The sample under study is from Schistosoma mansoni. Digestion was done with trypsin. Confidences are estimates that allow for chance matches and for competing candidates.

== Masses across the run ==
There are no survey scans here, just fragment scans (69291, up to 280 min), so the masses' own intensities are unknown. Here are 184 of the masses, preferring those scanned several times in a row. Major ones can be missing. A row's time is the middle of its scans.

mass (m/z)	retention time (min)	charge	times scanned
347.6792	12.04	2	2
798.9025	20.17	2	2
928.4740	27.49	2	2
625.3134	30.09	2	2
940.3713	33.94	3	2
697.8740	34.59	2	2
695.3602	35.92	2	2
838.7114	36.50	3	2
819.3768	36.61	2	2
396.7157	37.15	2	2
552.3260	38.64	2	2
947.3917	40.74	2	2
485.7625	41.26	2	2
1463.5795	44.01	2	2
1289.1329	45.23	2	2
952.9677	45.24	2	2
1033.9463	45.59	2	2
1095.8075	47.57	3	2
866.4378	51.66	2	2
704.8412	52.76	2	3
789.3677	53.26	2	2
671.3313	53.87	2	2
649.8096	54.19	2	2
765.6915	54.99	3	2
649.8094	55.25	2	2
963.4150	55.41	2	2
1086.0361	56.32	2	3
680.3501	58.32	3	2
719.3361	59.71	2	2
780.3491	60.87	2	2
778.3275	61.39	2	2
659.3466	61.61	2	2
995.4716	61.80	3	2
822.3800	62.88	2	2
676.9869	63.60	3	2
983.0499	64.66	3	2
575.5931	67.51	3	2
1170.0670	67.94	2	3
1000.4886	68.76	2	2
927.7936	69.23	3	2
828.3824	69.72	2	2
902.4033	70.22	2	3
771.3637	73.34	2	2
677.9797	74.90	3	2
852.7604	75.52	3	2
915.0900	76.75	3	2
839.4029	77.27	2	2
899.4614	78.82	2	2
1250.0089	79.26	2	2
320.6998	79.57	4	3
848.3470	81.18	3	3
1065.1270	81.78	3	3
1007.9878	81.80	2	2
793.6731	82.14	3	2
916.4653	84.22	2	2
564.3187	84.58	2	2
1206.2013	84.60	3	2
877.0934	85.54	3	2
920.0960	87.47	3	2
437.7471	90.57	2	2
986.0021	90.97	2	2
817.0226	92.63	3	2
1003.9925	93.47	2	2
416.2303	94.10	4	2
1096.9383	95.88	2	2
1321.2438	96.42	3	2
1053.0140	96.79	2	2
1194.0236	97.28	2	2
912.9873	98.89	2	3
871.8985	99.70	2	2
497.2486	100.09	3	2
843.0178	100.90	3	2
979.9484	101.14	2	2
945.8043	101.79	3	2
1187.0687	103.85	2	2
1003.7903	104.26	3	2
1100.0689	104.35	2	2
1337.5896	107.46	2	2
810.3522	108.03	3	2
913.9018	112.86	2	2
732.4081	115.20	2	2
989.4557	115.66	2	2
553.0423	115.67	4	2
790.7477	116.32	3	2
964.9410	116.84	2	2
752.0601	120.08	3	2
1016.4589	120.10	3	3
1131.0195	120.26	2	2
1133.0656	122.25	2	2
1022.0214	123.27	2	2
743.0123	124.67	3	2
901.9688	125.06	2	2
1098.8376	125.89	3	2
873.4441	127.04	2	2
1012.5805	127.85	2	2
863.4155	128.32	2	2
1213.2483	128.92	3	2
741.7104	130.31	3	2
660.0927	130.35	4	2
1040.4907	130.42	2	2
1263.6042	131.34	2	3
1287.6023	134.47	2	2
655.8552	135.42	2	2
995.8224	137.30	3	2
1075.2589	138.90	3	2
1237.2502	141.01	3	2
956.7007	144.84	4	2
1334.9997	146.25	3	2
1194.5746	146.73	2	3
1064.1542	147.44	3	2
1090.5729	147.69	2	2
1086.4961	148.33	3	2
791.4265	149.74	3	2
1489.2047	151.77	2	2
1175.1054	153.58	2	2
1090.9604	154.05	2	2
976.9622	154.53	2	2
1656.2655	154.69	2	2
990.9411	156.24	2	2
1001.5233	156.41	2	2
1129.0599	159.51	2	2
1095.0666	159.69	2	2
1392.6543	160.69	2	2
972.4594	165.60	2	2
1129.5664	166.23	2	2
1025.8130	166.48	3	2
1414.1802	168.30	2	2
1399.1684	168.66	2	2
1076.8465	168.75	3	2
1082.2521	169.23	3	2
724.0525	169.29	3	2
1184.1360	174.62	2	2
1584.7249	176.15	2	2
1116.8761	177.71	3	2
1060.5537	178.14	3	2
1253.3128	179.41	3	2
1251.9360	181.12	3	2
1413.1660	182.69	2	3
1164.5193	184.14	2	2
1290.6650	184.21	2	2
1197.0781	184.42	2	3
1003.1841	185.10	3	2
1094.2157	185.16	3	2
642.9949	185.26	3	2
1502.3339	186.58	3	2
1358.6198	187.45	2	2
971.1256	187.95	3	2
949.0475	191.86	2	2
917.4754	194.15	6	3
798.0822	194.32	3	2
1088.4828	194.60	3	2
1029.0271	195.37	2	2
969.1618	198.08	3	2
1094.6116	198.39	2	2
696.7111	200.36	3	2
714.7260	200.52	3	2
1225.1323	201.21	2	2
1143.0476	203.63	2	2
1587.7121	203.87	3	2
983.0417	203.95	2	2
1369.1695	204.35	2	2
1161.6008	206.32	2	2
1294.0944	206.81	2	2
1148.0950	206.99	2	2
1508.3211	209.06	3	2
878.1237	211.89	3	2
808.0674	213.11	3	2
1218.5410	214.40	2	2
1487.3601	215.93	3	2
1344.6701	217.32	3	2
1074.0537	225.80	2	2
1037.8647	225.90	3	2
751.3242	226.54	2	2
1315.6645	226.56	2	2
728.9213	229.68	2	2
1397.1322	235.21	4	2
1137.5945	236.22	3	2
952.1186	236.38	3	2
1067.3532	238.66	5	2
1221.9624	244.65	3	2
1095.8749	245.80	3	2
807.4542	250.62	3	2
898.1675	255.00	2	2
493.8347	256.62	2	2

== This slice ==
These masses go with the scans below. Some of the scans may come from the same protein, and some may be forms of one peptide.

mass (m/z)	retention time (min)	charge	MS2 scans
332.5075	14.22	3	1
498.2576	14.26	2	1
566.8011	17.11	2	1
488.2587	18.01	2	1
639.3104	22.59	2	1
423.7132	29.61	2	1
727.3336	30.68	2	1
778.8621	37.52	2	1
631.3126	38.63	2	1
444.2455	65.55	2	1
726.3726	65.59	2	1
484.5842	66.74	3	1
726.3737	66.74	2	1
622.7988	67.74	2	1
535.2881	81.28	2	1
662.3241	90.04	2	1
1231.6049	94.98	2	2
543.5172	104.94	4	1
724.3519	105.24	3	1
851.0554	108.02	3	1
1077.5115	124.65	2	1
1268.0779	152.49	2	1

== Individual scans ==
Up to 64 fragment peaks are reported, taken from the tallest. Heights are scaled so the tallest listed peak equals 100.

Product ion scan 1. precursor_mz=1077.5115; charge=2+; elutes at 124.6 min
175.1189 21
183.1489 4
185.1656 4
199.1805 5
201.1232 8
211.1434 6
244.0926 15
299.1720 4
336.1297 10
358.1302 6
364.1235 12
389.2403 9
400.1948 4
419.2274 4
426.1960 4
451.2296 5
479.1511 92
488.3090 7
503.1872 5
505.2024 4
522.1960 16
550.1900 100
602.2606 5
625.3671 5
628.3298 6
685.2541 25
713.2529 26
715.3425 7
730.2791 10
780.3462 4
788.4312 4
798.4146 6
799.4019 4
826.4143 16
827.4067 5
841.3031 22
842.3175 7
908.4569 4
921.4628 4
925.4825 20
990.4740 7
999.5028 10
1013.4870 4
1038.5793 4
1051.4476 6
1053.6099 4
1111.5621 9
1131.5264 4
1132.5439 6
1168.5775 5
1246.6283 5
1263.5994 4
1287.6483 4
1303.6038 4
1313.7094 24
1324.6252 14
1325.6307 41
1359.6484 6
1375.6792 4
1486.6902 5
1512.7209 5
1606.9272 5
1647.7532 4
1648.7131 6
Annotation: y3+ at 389.2403 | y4+ at 488.3090 | y5+ at 625.3671 | y6+ at 788.4312 | y11+ at 1313.7094 | b3+ at 364.1235 | b4+ at 479.1511 | b5+ at 550.1900 | b6+ at 713.2529 | b7+ at 841.3031 | b9+ at 1051.4476 | y17-NH3++ at 1013.4870 | b14-H2O+ at 1648.7131 | a3+ at 336.1297 | a5+ at 522.1960 | a6+ at 685.2541 | int. PL-CO at 183.1489 | int. LS at 201.1232 | int. PL at 211.1434 | int. YHV at 400.1948 | int. SDYH at 503.1872
ID: [Gln->pyro-Glu]-QDHDAYQPLLSDYHVLEK (99%)
Source protein: LTD domain-containing protein (A0A5K4FFR4)

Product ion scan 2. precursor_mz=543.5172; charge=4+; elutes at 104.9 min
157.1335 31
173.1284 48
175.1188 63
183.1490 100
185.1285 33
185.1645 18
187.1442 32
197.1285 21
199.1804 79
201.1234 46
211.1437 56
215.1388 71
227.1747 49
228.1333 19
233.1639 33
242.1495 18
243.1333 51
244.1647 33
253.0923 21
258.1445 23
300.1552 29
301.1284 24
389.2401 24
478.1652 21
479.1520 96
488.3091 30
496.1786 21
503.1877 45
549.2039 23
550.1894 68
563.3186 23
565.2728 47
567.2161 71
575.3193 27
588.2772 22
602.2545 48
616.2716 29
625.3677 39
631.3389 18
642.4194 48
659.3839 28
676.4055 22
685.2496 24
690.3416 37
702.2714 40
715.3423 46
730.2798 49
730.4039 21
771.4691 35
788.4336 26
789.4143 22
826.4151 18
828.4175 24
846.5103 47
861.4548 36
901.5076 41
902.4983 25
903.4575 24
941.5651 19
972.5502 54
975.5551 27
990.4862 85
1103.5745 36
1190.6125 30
Relative to scan 1, this peptide measures about 17.03 Da heavier. The peaks in common include scan 1's y3+, y4+, y5+ and y6+. Moved by the same mass: that scan's b4+ to 496.1786, b5+ to 567.2161, b6+ to 730.2798.
Annotation: y3+ at 389.2401 | y4+ at 488.3091 | y5+ at 625.3677 | y6+ at 788.4336 | y7+ at 903.4575 | y8+ at 990.4862 | y9+ at 1103.5745 | b4+ at 496.1786 | b5+ at 567.2161 | b6+ at 730.2798 | y2-H2O+ at 258.1445 | b4-H2O+ at 478.1652 | b4-NH3+ at 479.1520 | b5-H2O+ at 549.2039 | b5-NH3+ at 550.1894 | int. SDYH at 503.1877
ID: QDHDAYQPLLSDYHVLEK (99%)
Source protein: LTD domain-containing protein (A0A5K4FFR4)

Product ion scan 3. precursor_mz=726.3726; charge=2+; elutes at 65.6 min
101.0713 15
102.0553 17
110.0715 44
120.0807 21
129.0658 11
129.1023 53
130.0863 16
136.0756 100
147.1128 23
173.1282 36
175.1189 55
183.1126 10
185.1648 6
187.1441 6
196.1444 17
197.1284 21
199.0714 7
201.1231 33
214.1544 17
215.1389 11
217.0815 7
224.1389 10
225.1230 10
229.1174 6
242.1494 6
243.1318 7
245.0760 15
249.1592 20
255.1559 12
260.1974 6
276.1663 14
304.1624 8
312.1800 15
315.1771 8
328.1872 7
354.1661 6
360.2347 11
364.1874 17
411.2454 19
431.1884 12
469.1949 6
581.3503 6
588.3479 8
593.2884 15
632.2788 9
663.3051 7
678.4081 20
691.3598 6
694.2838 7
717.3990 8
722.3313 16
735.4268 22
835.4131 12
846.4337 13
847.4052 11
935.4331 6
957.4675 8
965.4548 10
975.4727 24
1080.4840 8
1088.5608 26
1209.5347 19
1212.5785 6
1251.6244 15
Annotation: y1+ at 147.1128 | y3+ at 360.2347 | y5+ at 588.3479 | y7+ at 846.4337 | y8+ at 975.4727 | y9+ at 1088.5608 | y10+ at 1251.6244 | b2+ at 201.1231 | b3+ at 364.1874 | y1-H2O+ at 129.1023 | y1-NH3+ at 130.0863 | y8-H2O+ at 957.4675 | b2-H2O+ at 183.1126 | a2+ at 173.1282 | Imm-E at 102.0553 | Imm-Y at 136.0756
ID: SLYIEEEVEGRK (99%)
Source protein: LTD domain-containing protein (A0A5K4FFR4)

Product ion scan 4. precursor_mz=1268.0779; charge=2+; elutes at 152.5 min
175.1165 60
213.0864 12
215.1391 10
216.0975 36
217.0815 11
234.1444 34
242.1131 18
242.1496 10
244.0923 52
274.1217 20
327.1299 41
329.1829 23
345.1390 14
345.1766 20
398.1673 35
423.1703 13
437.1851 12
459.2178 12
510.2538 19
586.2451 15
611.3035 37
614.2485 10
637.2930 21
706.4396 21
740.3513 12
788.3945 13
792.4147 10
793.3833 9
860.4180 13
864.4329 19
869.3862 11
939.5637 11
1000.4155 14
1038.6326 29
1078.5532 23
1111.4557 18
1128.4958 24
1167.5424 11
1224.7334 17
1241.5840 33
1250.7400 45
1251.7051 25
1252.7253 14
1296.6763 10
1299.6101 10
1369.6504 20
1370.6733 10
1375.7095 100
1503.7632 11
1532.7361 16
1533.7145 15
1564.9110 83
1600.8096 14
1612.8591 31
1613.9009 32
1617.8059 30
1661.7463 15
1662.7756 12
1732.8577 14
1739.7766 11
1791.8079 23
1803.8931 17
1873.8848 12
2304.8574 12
Annotation: y2+ at 234.1444 | y4+ at 510.2538 | y5+ at 611.3035 | y6+ at 740.3513 | y7+ at 869.3862 | y8+ at 1000.4155 | y9+ at 1128.4958 | y10+ at 1241.5840 | y11+ at 1369.6504 | y12+ at 1532.7361 | y13+ at 1661.7463 | b2+ at 244.0923 | b3+ at 345.1390 | y3-H2O+ at 345.1766 | y9-NH3+ at 1111.4557 | b3-H2O+ at 327.1299 | b4-H2O+ at 398.1673 | b6-H2O+ at 614.2485 | a2+ at 216.0975
ID: DQTASELEEYKIQMEETFESK (99%)
Source protein: LTD domain-containing protein (A0A5K4FFR4)

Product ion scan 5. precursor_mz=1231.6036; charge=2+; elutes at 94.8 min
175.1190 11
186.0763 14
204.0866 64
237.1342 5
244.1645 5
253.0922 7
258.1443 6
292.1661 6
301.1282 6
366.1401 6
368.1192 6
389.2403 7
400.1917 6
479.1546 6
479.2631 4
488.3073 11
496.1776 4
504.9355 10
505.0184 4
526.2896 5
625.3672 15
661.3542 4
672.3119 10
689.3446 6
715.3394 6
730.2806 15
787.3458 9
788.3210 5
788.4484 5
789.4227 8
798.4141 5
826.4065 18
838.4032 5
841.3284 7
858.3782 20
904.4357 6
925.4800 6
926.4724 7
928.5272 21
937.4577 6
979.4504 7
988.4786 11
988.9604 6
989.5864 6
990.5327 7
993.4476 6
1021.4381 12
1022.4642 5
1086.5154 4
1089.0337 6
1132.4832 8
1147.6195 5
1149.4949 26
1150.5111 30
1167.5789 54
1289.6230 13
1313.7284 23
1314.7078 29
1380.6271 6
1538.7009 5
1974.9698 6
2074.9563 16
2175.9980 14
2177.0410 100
Against scan 2, this peptide measures about 291.15 Da heavier. Shared peaks include scan 2's y3+, y4+ and y5+. Moved by the same mass: scan 2's b4+ to 787.3458 (b6+ here), b5+ to 858.3782 (b7+ here), b6+ to 1021.4381 (b8+ here).
Annotation: y3+ at 389.2403 | y4+ at 488.3073 | y5+ at 625.3672 | y11+ at 1313.7284 | b2+ at 292.1661 | b5+ at 672.3119 | b6+ at 787.3458 | b7+ at 858.3782 | b8+ at 1021.4381 | b9+ at 1149.4949 | y2-H2O+ at 258.1443 | b9-NH3+ at 1132.4832 | b16-NH3++ at 979.4504 | a8+ at 993.4476 | int. DHD at 368.1192 | int. HVLE at 479.2631 | int. QDHD at 496.1776 | int. PLLSD at 526.2896
ID: YKQDHDAYQPLLSDYHVLEK (90%)
Source protein: LTD domain-containing protein (A0A5K4FFR4)

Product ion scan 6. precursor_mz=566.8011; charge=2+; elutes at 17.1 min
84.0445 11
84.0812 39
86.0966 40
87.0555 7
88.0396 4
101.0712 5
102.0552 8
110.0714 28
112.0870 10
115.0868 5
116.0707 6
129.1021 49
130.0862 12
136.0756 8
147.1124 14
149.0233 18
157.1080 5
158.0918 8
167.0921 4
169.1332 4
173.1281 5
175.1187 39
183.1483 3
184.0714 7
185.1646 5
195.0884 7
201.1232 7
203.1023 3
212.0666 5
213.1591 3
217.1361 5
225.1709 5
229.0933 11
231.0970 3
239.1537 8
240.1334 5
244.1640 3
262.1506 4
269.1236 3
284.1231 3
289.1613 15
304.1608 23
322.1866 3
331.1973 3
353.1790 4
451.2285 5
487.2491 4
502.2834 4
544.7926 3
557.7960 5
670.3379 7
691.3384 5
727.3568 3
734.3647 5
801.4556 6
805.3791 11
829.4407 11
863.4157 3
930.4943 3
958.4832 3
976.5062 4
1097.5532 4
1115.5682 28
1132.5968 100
Annotation: y1+ at 175.1187 | y2+ at 304.1608 | y6+ at 734.3647 | y7+ at 863.4157 | b7+ at 829.4407 | b8+ at 958.4832 | y1-H2O+ at 157.1080 | y1-NH3+ at 158.0918 | a8+ at 930.4943 | precursor-H2O++ at 557.7960 | precursor+ at 1132.5968 | Imm-E-H2O at 84.0445 | Imm-L/I at 86.0966 | Imm-E at 102.0552 | Imm-R-NH3 at 112.0870
ID: RIQ[Deamidated]TVTEER (98%)
Source protein: LTD domain-containing protein (A0A5K4FFR4)

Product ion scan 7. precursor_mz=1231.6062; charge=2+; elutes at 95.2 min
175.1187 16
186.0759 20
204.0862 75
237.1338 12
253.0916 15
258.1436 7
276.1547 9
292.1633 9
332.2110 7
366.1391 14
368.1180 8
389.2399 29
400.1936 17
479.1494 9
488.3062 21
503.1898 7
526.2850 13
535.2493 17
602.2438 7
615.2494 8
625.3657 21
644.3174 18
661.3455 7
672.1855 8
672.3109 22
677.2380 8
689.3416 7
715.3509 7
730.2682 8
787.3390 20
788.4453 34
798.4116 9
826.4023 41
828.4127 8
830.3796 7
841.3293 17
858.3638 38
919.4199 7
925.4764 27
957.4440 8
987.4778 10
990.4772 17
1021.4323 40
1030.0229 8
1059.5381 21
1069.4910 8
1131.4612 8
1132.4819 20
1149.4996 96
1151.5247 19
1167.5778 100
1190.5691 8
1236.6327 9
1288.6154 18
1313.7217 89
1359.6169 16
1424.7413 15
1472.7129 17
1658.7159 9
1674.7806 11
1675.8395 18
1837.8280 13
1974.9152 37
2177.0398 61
Same precursor as scan 5 and at about the same time. Shared peaks include scan 5's b6+, b7+, b8+, b9+, y3+, y4+, y5+ and y11+.
Annotation: y2+ at 276.1547 | y3+ at 389.2399 | y4+ at 488.3062 | y5+ at 625.3657 | y6+ at 788.4453 | y8+ at 990.4772 | y11+ at 1313.7217 | y14+ at 1675.8395 | b2+ at 292.1633 | b4+ at 535.2493 | b5+ at 672.3109 | b6+ at 787.3390 | b7+ at 858.3638 | b8+ at 1021.4323 | b9+ at 1149.4996 | b11+ at 1359.6169 | b12+ at 1472.7129 | b14+ at 1674.7806 | b15+ at 1837.8280 | b15++ at 919.4199 | b16+ at 1974.9152 | y2-H2O+ at 258.1436 | y12-NH3+ at 1424.7413 | b9-NH3+ at 1132.4819 | a5+ at 644.3174 | a7+ at 830.3796 | int. HV at 237.1338 | int. DH at 253.0916 | int. DHD at 368.1180 | int. YHV at 400.1936 | int. SDYH at 503.1898 | int. PLLSD at 526.2850
ID: YKQDHDAYQPLLSDYHVLEK (99%)
Source protein: LTD domain-containing protein (A0A5K4FFR4)

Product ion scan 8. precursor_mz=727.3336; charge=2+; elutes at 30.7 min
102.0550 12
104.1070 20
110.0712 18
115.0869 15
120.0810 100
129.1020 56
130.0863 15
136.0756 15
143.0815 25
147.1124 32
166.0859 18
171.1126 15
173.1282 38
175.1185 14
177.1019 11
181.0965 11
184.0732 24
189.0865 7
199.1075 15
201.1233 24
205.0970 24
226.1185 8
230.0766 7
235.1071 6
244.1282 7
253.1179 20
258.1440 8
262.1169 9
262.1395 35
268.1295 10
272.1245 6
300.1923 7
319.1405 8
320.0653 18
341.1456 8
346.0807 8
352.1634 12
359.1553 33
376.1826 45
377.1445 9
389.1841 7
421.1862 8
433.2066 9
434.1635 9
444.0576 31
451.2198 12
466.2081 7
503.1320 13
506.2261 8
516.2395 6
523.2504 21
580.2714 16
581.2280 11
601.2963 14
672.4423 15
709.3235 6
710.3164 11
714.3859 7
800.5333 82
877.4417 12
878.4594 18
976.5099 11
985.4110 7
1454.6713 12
Annotation: y1+ at 166.0859 | y2+ at 253.1179 | y4+ at 451.2198 | b2+ at 143.0815 | b3+ at 272.1245 | b4+ at 359.1553 | y2-H2O+ at 235.1071 | y4-H2O+ at 433.2066 | b4-H2O+ at 341.1456 | b8-H2O++ at 421.1862 | a2+ at 115.0869 | a3+ at 244.1282 | Imm-E at 102.0550 | Imm-F at 120.0810
ID: AAESEKNEGSPTSF (80%)
Source protein: LTD domain-containing protein (A0A5K4FFR4), if the peptide is right

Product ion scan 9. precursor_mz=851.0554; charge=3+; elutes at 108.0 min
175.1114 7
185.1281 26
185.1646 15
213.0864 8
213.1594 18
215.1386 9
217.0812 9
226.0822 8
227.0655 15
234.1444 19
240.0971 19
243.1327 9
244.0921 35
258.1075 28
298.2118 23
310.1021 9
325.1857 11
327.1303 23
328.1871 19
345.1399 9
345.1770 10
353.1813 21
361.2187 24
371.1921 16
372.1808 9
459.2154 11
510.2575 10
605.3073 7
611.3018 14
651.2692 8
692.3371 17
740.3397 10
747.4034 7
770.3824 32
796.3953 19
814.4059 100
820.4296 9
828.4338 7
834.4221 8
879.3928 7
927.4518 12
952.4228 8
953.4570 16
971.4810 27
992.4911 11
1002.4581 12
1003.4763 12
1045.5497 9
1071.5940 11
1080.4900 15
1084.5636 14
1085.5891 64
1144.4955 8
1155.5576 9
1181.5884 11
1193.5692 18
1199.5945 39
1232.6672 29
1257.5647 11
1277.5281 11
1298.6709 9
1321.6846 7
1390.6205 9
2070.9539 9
Relative to scan 4, this peptide measures about 16.00 Da heavier. Recurring here: that scan's b2+, b3+, y2+, y4+, y5+ and y6+. Moved by the same mass: scan 4's y10+ to 1257.5647.
Annotation: y2+ at 234.1444 | y4+ at 510.2575 | y5+ at 611.3018 | y6+ at 740.3397 | y10+ at 1257.5647 | b2+ at 244.0921 | b3+ at 345.1399 | y3-H2O+ at 345.1770 | y8-CH4SO+ at 952.4228 | y10-CH4SO+ at 1193.5692 | b2-H2O+ at 226.0822 | b2-NH3+ at 227.0655 | b3-H2O+ at 327.1303
ID: DQTASELEEYKIQM[Oxidation]EETFESK (90%)
Source protein: LTD domain-containing protein (A0A5K4FFR4)

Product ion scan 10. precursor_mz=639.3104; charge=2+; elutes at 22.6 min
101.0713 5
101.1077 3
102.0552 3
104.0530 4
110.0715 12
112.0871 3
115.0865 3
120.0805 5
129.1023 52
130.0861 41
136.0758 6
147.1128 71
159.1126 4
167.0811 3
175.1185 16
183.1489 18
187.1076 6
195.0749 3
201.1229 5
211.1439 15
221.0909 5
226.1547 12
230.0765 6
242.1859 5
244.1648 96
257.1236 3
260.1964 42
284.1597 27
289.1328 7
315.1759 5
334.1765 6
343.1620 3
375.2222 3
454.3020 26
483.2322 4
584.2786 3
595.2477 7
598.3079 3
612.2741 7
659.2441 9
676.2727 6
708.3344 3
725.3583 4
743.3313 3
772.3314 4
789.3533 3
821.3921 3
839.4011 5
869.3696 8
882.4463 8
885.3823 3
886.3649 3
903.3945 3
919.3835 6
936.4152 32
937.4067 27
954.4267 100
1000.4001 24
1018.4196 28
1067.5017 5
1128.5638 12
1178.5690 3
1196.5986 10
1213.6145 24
Annotation: y1+ at 147.1128 | y2+ at 260.1964 | y3+ at 375.2222 | b5+ at 676.2727 | b6+ at 789.3533 | b7+ at 903.3945 | b8+ at 1018.4196 | y1-H2O+ at 129.1023 | y1-NH3+ at 130.0861 | y2-H2O+ at 242.1859 | b4-CH4SO+ at 483.2322 | b5-CH4SO+ at 612.2741 | b5-NH3+ at 659.2441 | b6-CH4SO+ at 725.3583 | b6-NH3+ at 772.3314 | b7-CH4SO+ at 839.4011 | b7-H2O+ at 885.3823 | b7-NH3+ at 886.3649 | b8-CH4SO+ at 954.4267 | b9-CH4SO+ at 1067.5017 | a1+ at 101.0713 | int. LND at 343.1620 | Imm-K at 101.1077 | Imm-E at 102.0552 | Imm-M at 104.0530 | Imm-R-NH3 at 112.0871
ID: QM[Oxidation]RDELNDIK (99%)
Source protein: LTD domain-containing protein (A0A5K4FFR4)

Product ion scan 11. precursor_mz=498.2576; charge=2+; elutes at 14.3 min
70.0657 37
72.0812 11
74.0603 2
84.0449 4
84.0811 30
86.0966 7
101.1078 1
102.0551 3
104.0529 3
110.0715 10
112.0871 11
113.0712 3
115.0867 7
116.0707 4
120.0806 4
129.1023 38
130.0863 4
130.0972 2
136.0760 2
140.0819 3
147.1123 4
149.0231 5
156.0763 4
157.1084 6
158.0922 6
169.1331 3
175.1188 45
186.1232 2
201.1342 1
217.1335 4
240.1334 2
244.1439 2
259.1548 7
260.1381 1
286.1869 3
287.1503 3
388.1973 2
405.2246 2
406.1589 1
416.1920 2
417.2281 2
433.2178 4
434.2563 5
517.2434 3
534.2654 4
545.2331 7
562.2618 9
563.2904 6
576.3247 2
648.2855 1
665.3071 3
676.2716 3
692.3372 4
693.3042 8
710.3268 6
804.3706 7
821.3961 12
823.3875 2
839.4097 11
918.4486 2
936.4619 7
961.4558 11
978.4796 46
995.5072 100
Annotation: y1+ at 175.1188 | y3+ at 434.2563 | y4+ at 563.2904 | y5+ at 692.3372 | y6+ at 839.4097 | b3+ at 433.2178 | b4+ at 562.2618 | b5+ at 693.3042 | b6+ at 821.3961 | y1-H2O+ at 157.1084 | y1-NH3+ at 158.0922 | y2-NH3+ at 286.1869 | y3-NH3+ at 417.2281 | b2-NH3+ at 287.1503 | b3-NH3+ at 416.1920 | b4-NH3+ at 545.2331 | b5-NH3+ at 676.2716 | b6-NH3+ at 804.3706 | a3+ at 405.2246 | a4+ at 534.2654 | a5+ at 665.3071 | precursor+ at 995.5072 | int. FEE at 406.1589 | Imm-E-H2O at 84.0449 | Imm-K-NH3 at 84.0811 | Imm-K at 101.1078 | Imm-E at 102.0551 | Imm-M at 104.0529 | Imm-R-NH3 at 112.0871 | Imm-F at 120.0806
ID: RFEEMKR (99%)
Source protein: LTD domain-containing protein (A0A5K4FFR4)

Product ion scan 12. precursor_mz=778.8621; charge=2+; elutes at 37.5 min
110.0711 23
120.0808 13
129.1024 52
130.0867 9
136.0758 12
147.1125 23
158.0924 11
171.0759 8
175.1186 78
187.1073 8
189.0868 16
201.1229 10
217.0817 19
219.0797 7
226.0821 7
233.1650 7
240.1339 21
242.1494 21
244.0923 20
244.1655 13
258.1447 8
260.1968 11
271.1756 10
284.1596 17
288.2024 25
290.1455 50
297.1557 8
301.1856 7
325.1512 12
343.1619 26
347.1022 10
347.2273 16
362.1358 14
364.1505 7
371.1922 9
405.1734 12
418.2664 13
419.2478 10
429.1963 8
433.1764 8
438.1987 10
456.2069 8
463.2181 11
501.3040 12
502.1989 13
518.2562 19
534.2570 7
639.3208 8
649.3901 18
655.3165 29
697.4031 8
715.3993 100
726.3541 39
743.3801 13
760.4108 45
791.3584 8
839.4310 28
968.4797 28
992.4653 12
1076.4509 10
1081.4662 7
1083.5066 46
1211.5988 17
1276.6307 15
Annotation: y1+ at 175.1186 | y2+ at 290.1455 | y3+ at 405.1734 | y4+ at 518.2562 | y5+ at 655.3165 | y6+ at 726.3541 | y7+ at 839.4310 | y8+ at 968.4797 | y9+ at 1083.5066 | y10+ at 1211.5988 | b2+ at 217.0817 | y1-NH3+ at 158.0924 | b4-H2O+ at 456.2069 | a2+ at 189.0868 | int. DELA at 429.1963 | Imm-H at 110.0711
ID: SEEKDELAHLN[Deamidated]DR (99%)
Source protein: LTD domain-containing protein (A0A5K4FFR4)

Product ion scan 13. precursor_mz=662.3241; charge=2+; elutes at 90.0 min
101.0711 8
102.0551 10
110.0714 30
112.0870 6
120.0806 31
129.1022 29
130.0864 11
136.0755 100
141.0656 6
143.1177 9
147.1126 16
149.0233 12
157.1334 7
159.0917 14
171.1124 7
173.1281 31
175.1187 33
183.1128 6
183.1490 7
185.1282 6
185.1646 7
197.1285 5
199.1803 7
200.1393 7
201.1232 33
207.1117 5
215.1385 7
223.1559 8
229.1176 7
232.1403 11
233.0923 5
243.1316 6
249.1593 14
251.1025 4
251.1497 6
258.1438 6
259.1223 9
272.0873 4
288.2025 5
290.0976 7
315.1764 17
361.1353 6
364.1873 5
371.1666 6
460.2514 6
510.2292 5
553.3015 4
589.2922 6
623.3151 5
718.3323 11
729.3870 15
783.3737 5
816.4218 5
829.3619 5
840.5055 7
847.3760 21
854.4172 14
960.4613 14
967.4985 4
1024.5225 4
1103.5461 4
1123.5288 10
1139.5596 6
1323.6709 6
Compared with scan 3, the neutral mass is about 128.10 Da lighter. Shared peaks include that scan's b2+ and b3+. Moved by the same mass: scan 3's y3+ to 232.1403 (y2+ here), y5+ to 460.2514 (y4+ here), y7+ to 718.3323 (y6+ here), y8+ to 847.3760 (y7+ here), y9+ to 960.4613 (y8+ here).
Annotation: y1+ at 175.1187 | y2+ at 232.1403 | y4+ at 460.2514 | y5+ at 589.2922 | y6+ at 718.3323 | y7+ at 847.3760 | y8+ at 960.4613 | y9+ at 1123.5288 | b2+ at 201.1232 | b3+ at 364.1873 | y7-H2O+ at 829.3619 | b2-H2O+ at 183.1128 | a2+ at 173.1281 | Imm-E at 102.0551 | Imm-R-NH3 at 112.0870 | Imm-Y at 136.0755
ID: SLYIEEEVEGR (99%)
Source protein: LTD domain-containing protein (A0A5K4FFR4)

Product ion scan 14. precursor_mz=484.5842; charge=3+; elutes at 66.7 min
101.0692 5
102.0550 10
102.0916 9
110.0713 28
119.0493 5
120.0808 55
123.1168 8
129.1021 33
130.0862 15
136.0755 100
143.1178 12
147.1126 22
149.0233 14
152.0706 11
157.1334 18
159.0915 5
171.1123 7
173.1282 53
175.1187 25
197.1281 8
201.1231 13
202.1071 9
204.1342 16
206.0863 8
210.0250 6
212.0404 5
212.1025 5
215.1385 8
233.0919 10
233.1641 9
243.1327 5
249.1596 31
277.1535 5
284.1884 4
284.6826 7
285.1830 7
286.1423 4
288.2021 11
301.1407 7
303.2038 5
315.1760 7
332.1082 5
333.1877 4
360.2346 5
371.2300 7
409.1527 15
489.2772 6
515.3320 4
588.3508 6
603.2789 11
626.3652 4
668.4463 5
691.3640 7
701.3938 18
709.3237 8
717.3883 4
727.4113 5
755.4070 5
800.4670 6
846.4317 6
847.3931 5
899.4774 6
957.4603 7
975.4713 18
Same neutral mass as scan 3, in a different charge state. The peaks in common include scan 3's b2+, y1+, y3+, y5+, y7+ and y8+.
Annotation: y1+ at 147.1126 | y3+ at 360.2346 | y4+ at 489.2772 | y5+ at 588.3508 | y6+ at 717.3883 | y7+ at 846.4317 | y8+ at 975.4713 | b2+ at 201.1231 | y1-H2O+ at 129.1021 | y1-NH3+ at 130.0862 | y8-H2O+ at 957.4603 | a2+ at 173.1282 | Imm-E at 102.0550 | Imm-Y at 136.0755
ID: SLYIEEEVEGRK (99%)
Source protein: LTD domain-containing protein (A0A5K4FFR4)

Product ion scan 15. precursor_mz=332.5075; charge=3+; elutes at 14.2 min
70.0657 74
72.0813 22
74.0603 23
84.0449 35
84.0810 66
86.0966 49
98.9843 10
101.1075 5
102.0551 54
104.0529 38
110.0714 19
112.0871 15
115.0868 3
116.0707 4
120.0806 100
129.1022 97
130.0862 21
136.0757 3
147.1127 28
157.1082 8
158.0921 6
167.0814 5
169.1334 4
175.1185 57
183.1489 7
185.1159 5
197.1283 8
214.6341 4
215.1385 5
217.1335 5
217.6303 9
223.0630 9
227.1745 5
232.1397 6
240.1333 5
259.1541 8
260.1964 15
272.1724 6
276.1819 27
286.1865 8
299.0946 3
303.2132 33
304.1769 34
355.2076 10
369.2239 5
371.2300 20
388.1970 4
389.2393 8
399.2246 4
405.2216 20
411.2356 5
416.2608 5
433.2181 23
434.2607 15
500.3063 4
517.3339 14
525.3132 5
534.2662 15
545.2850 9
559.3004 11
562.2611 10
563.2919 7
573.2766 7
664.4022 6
The same neutral mass as scan 11, at another charge and at about the same time. Recurring here: that scan's b3+, b4+, y1+ and y4+.
Annotation: y1+ at 175.1185 | y2+ at 303.2132 | y3++ at 217.6303 | y4+ at 563.2919 | b2+ at 304.1769 | b3+ at 433.2181 | b4+ at 562.2611 | y1-H2O+ at 157.1082 | y1-NH3+ at 158.0921 | y2-NH3+ at 286.1865 | y4-H2O+ at 545.2850 | a2+ at 276.1819 | a3+ at 405.2216 | a4+ at 534.2662 | Imm-E-H2O at 84.0449 | Imm-K-NH3 at 84.0810 | Imm-K at 101.1075 | Imm-E at 102.0551 | Imm-M at 104.0529 | Imm-R-NH3 at 112.0871 | Imm-F at 120.0806
ID: RFEEMKR (99%)
Source protein: LTD domain-containing protein (A0A5K4FFR4)

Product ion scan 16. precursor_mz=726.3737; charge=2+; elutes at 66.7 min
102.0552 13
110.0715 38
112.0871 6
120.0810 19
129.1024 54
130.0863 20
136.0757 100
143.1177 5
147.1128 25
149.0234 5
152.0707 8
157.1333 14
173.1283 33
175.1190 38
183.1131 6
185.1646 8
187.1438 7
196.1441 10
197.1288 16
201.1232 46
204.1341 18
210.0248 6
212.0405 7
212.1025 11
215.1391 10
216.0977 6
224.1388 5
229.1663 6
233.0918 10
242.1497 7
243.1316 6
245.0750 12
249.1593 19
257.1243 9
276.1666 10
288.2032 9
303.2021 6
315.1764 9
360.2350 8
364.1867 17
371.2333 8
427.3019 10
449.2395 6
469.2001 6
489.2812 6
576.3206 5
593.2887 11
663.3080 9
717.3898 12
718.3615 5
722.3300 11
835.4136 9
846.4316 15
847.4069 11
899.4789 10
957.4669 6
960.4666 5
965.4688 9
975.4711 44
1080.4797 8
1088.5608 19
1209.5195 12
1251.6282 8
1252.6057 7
The same neutral mass as scan 14, at another charge and at about the same time. Shared peaks include that scan's b2+, y1+, y3+, y4+, y6+, y7+ and y8+.
Annotation: y1+ at 147.1128 | y3+ at 360.2350 | y4+ at 489.2812 | y6+ at 717.3898 | y7+ at 846.4316 | y8+ at 975.4711 | y9+ at 1088.5608 | y10+ at 1251.6282 | b2+ at 201.1232 | b3+ at 364.1867 | y1-H2O+ at 129.1024 | y1-NH3+ at 130.0863 | y8-H2O+ at 957.4669 | b2-H2O+ at 183.1131 | a2+ at 173.1283 | Imm-E at 102.0552 | Imm-R-NH3 at 112.0871 | Imm-Y at 136.0757
ID: SLYIEEEVEGRK (99%)
Source protein: LTD domain-containing protein (A0A5K4FFR4)

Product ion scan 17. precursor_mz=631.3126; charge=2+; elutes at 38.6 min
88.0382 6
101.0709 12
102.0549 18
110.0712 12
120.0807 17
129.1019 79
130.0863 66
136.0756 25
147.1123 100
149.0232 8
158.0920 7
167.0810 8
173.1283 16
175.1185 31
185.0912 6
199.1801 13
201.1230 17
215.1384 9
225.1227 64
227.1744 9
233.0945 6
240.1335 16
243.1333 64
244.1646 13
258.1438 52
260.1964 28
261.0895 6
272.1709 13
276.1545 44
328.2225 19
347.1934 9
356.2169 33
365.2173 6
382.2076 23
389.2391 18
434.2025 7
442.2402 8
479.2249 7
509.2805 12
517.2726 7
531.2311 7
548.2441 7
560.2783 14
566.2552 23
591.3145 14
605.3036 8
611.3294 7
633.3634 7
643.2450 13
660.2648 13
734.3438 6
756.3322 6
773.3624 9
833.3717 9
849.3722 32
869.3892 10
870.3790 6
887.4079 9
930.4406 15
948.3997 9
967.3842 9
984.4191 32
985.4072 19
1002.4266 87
Relative to scan 10, this peptide measures about 16.00 Da lighter. The peaks in common include scan 10's y1+ and y2+. Moved by the same mass: scan 10's b5+ to 660.2648, b6+ to 773.3624, b7+ to 887.4079, b8+ to 1002.4266.
Annotation: y1+ at 147.1123 | y2+ at 260.1964 | b4+ at 531.2311 | b5+ at 660.2648 | b6+ at 773.3624 | b7+ at 887.4079 | b8+ at 1002.4266 | y1-H2O+ at 129.1019 | y1-NH3+ at 130.0863 | b5-NH3+ at 643.2450 | b6-NH3+ at 756.3322 | b7-H2O+ at 869.3892 | b7-NH3+ at 870.3790 | b8-H2O+ at 984.4191 | b8-NH3+ at 985.4072 | a1+ at 101.0709 | Imm-D at 88.0382 | Imm-E at 102.0549
ID: QMRDELNDIK (99%)
Source protein: LTD domain-containing protein (A0A5K4FFR4)

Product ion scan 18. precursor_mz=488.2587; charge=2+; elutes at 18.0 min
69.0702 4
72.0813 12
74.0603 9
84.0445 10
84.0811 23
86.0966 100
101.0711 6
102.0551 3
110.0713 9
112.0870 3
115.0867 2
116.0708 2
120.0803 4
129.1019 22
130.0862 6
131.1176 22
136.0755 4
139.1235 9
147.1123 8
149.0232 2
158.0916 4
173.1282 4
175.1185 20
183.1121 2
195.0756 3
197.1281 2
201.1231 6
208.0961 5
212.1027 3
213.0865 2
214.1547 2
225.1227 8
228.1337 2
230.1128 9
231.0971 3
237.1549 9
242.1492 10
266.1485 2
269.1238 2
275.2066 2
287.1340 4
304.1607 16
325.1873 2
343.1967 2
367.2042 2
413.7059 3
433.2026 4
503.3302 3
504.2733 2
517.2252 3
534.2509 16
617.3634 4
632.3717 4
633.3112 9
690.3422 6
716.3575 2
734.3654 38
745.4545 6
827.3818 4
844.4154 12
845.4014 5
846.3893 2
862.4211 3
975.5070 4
Relative to scan 6, this peptide measures about 157.08 Da lighter. Recurring here: that scan's y1+, y2+ and y6+.
Annotation: y1+ at 175.1185 | y2+ at 304.1607 | y3+ at 433.2026 | y4+ at 534.2509 | y6+ at 734.3654 | y7+ at 862.4211 | b2+ at 242.1492 | b3+ at 343.1967 | y1-NH3+ at 158.0916 | y2-NH3+ at 287.1340 | y4-NH3+ at 517.2252 | y6-H2O+ at 716.3575 | y7-H2O+ at 844.4154 | y7-NH3+ at 845.4014 | b2-NH3+ at 225.1227 | b3-H2O+ at 325.1873 | a2+ at 214.1547 | precursor+ at 975.5070 | int. TV-CO at 173.1282 | int. TV-H2O at 183.1121 | int. TV at 201.1231 | int. QT-H2O at 212.1027 | int. TE-H2O at 213.0865 | int. QT at 230.1128 | int. TE at 231.0971 | Imm-V at 72.0813 | Imm-T at 74.0603 | Imm-E-H2O at 84.0445 | Imm-L/I at 86.0966 | Imm-Q at 101.0711 | Imm-E at 102.0551 | Imm-R-NH3 at 112.0870
ID: IQTVTEER (99%)
Source protein: LTD domain-containing protein (A0A5K4FFR4)

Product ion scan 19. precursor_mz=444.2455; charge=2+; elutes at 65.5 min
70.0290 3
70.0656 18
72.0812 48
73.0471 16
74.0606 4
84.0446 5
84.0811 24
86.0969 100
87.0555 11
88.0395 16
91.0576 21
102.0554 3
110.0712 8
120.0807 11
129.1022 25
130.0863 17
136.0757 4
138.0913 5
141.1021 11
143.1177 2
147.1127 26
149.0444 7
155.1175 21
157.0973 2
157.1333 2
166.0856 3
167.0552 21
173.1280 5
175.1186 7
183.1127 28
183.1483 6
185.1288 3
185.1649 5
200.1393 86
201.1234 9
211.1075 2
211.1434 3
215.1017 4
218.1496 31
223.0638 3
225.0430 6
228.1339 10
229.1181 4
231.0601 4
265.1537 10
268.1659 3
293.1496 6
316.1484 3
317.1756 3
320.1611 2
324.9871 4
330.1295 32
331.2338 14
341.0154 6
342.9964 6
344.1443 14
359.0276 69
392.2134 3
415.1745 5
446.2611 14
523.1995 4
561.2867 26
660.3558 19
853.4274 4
Annotation: y1+ at 147.1127 | y2+ at 218.1496 | y3+ at 331.2338 | y4+ at 446.2611 | y5+ at 561.2867 | y6+ at 660.3558 | b2+ at 228.1339 | y1-H2O+ at 129.1022 | y1-NH3+ at 130.0863 | y2-NH3+ at 201.1234 | b2-NH3+ at 211.1075 | a1+ at 87.0555 | a2+ at 200.1393 | int. LA-CO at 157.1333 | int. LA at 185.1288 | int. VD at 215.1017 | int. DL at 229.1181 | int. DD at 231.0601 | int. VDD at 330.1295 | int. DDL at 344.1443 | Imm-V at 72.0812 | Imm-K-NH3 at 84.0811 | Imm-L/I at 86.0969 | Imm-D at 88.0395
ID: NLVDDLAK (99%)
Source protein: LTD domain-containing protein (A0A5K4FFR4)

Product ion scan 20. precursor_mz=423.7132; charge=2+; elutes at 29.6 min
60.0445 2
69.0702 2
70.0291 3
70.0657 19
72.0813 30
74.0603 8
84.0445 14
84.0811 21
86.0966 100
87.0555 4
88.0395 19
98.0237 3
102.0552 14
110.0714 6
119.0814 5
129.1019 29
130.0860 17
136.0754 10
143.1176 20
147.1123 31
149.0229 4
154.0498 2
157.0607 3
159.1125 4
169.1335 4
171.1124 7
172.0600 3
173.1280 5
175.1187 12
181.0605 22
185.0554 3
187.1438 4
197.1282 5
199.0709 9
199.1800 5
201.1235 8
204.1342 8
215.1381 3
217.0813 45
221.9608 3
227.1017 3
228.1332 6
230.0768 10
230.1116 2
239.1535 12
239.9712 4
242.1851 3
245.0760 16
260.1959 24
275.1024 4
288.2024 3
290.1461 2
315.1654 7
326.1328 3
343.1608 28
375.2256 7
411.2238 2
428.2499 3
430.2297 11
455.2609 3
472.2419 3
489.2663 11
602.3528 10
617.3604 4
Against scan 10, this peptide measures about 431.19 Da lighter. Recurring here: scan 10's y1+, y2+ and y3+. Moved by the same mass: scan 10's b5+ to 245.0760 (b2+ here).
Annotation: y1+ at 147.1123 | y2+ at 260.1959 | y3+ at 375.2256 | y4+ at 489.2663 | y5+ at 602.3528 | b2+ at 245.0760 | y1-H2O+ at 129.1019 | y1-NH3+ at 130.0860 | y2-H2O+ at 242.1851 | y4-NH3+ at 472.2419 | a1+ at 88.0395 | a2+ at 217.0813 | int. LN at 228.1332 | int. ND at 230.0768 | int. LND at 343.1608 | Imm-E-H2O at 84.0445 | Imm-K-NH3 at 84.0811 | Imm-L/I at 86.0966 | Imm-N at 87.0555 | Imm-E at 102.0552
ID: DELNDIK (99%)
Source protein: LTD domain-containing protein (A0A5K4FFR4)

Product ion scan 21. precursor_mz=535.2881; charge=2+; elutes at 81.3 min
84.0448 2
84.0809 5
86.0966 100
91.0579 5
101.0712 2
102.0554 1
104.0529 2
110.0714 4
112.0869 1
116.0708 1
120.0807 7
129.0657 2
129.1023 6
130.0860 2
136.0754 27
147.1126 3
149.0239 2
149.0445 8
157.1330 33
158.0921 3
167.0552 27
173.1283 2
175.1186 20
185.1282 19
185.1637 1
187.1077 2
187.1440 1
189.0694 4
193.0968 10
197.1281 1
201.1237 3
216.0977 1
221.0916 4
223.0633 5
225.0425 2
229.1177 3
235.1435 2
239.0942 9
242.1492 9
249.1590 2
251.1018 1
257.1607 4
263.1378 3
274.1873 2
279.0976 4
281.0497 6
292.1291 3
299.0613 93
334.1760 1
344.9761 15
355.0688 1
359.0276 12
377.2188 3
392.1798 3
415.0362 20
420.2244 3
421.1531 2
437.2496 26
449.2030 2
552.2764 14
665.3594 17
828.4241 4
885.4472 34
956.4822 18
Annotation: y1+ at 175.1186 | y2+ at 274.1873 | y3+ at 437.2496 | y4+ at 552.2764 | y5+ at 665.3594 | y6+ at 828.4241 | y7+ at 885.4472 | y8+ at 956.4822 | b2+ at 185.1282 | b3+ at 242.1492 | y1-NH3+ at 158.0921 | y2-NH3+ at 257.1607 | y3-NH3+ at 420.2244 | a2+ at 157.1330 | int. AG-CO at 101.0712 | int. AG at 129.0657 | int. GY-CO at 193.0968 | int. ID-CO at 201.1237 | int. GY at 221.0916 | int. ID at 229.1177 | int. YV-CO at 235.1435 | int. DY-CO at 251.1018 | int. YV at 263.1378 | int. DY at 279.0976 | int. AGY at 292.1291 | int. GYI at 334.1760 | int. YID at 392.1798 | int. GYID at 449.2030 | Imm-L/I at 86.0966 | Imm-R-NH3 at 112.0869 | Imm-Y at 136.0754
ID: LAGYIDYVR (99%)
Source protein: LTD domain-containing protein (A0A5K4FFR4)

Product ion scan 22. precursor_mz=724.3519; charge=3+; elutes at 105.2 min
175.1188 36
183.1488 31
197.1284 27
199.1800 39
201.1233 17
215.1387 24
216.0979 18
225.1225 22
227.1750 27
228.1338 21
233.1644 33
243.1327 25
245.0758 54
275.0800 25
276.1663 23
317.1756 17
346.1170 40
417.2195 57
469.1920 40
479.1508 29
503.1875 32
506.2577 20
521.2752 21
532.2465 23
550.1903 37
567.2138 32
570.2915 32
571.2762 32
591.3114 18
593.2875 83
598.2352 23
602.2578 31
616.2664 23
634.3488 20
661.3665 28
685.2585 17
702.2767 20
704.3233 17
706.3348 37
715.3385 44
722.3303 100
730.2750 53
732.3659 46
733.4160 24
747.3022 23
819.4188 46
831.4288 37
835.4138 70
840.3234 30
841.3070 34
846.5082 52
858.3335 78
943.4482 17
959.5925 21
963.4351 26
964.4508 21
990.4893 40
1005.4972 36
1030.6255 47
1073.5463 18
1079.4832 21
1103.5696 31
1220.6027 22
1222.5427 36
The same neutral mass as scan 2, at another charge and at about the same time. The peaks in common include scan 2's b5+, b6+, y8+ and y9+.
Annotation: y8+ at 990.4893 | y9+ at 1103.5696 | b5+ at 567.2138 | b6+ at 730.2750 | b7+ at 858.3335 | b4-NH3+ at 479.1508 | b5-NH3+ at 550.1903 | b7-H2O+ at 840.3234 | b7-NH3+ at 841.3070 | b8-H2O++ at 469.1920 | a2+ at 216.0979 | a6+ at 702.2767
ID: QDHDAYQPLLSDYHVLEK (90%)
Source protein: LTD domain-containing protein (A0A5K4FFR4)
Further peaks fit a co-eluting peptide: KKLEQDINELEVSLDGANR, 3+, precursor 724.38. Ions: y1+ at 175.1188 | y4+ at 417.2195 | y5+ at 532.2465 | y7+ at 732.3659 | y8+ at 831.4288

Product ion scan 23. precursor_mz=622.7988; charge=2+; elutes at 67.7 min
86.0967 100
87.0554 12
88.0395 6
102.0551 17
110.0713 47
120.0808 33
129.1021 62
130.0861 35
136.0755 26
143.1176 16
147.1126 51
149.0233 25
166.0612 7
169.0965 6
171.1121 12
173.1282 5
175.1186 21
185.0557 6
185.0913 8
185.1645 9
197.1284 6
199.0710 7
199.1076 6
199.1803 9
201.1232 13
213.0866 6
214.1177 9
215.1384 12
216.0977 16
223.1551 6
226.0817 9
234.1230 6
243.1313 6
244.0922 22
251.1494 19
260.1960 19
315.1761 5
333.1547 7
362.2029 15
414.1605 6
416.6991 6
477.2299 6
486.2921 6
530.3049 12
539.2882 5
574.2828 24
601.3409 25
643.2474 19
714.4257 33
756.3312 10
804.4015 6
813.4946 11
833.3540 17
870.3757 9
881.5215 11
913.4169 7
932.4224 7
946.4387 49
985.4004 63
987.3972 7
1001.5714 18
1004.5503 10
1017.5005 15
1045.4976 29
Compared with scan 17, the neutral mass is about 17.03 Da lighter. Recurring here: that scan's y1+ and y2+. Shifted by that mass: scan 17's b5+ to 643.2474, b6+ to 756.3312, b7+ to 870.3757, b8+ to 985.4004.
Annotation: y1+ at 147.1126 | y2+ at 260.1960 | b5+ at 643.2474 | b6+ at 756.3312 | b7+ at 870.3757 | b8+ at 985.4004 | y1-H2O+ at 129.1021 | y1-NH3+ at 130.0861 | Imm-L/I at 86.0967 | Imm-N at 87.0554 | Imm-D at 88.0395 | Imm-E at 102.0551
ID: [Gln->pyro-Glu]-QMRDELNDIK (99%)
Source protein: LTD domain-containing protein (A0A5K4FFR4)
Further peaks fit a co-eluting peptide: NESTVIAAAVGGR, 2+, precursor 622.83. Ions: y1+ at 175.1186 | b2+ at 244.0922 | y6+ at 530.3049 | y7+ at 601.3409 | y8+ at 714.4257 | y9+ at 813.4946 | y11+ at 1001.5714

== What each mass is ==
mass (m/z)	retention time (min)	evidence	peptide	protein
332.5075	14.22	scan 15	RFEEMKR	LTD domain-containing protein (A0A5K4FFR4)
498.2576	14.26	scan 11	RFEEMKR	LTD domain-containing protein (A0A5K4FFR4)
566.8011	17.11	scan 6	RIQ[Deamidated]TVTEER	LTD domain-containing protein (A0A5K4FFR4)
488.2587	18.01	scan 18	IQTVTEER	LTD domain-containing protein (A0A5K4FFR4)
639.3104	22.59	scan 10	QM[Oxidation]RDELNDIK	LTD domain-containing protein (A0A5K4FFR4)
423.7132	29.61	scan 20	DELNDIK	LTD domain-containing protein (A0A5K4FFR4)
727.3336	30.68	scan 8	AAESEKNEGSPTSF (uncertain)	LTD domain-containing protein (A0A5K4FFR4), if the peptide is right
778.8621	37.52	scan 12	SEEKDELAHLN[Deamidated]DR	LTD domain-containing protein (A0A5K4FFR4)
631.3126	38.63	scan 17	QMRDELNDIK	LTD domain-containing protein (A0A5K4FFR4)
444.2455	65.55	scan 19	NLVDDLAK	LTD domain-containing protein (A0A5K4FFR4)
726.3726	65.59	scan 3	SLYIEEEVEGRK	LTD domain-containing protein (A0A5K4FFR4)
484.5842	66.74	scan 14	SLYIEEEVEGRK	LTD domain-containing protein (A0A5K4FFR4)
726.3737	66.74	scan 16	SLYIEEEVEGRK	LTD domain-containing protein (A0A5K4FFR4)
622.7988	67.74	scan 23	[Gln->pyro-Glu]-QMRDELNDIK	LTD domain-containing protein (A0A5K4FFR4)
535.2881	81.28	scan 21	LAGYIDYVR	LTD domain-containing protein (A0A5K4FFR4)
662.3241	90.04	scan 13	SLYIEEEVEGR	LTD domain-containing protein (A0A5K4FFR4)
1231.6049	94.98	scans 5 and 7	YKQDHDAYQPLLSDYHVLEK	LTD domain-containing protein (A0A5K4FFR4)
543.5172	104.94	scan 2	QDHDAYQPLLSDYHVLEK	LTD domain-containing protein (A0A5K4FFR4)
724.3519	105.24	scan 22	QDHDAYQPLLSDYHVLEK	LTD domain-containing protein (A0A5K4FFR4)
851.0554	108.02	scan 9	DQTASELEEYKIQM[Oxidation]EETFESK	LTD domain-containing protein (A0A5K4FFR4)
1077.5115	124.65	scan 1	[Gln->pyro-Glu]-QDHDAYQPLLSDYHVLEK	LTD domain-containing protein (A0A5K4FFR4)
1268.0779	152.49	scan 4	DQTASELEEYKIQMEETFESK	LTD domain-containing protein (A0A5K4FFR4)

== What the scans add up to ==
- Scans 1, 2, 3, 4, 5, 6, 7, 9, 10, 11, 12, 13, 14, 15, 16, 17, 18, 19, 20, 21, 22 and 23: 13 peptides of LTD domain-containing protein (A0A5K4FFR4). These scans cover residues 59-80, 92-100, 120-127, 138-147, 174-200, 241-252 and 269-289 of its 593 residues. Scan 8 may belong here too.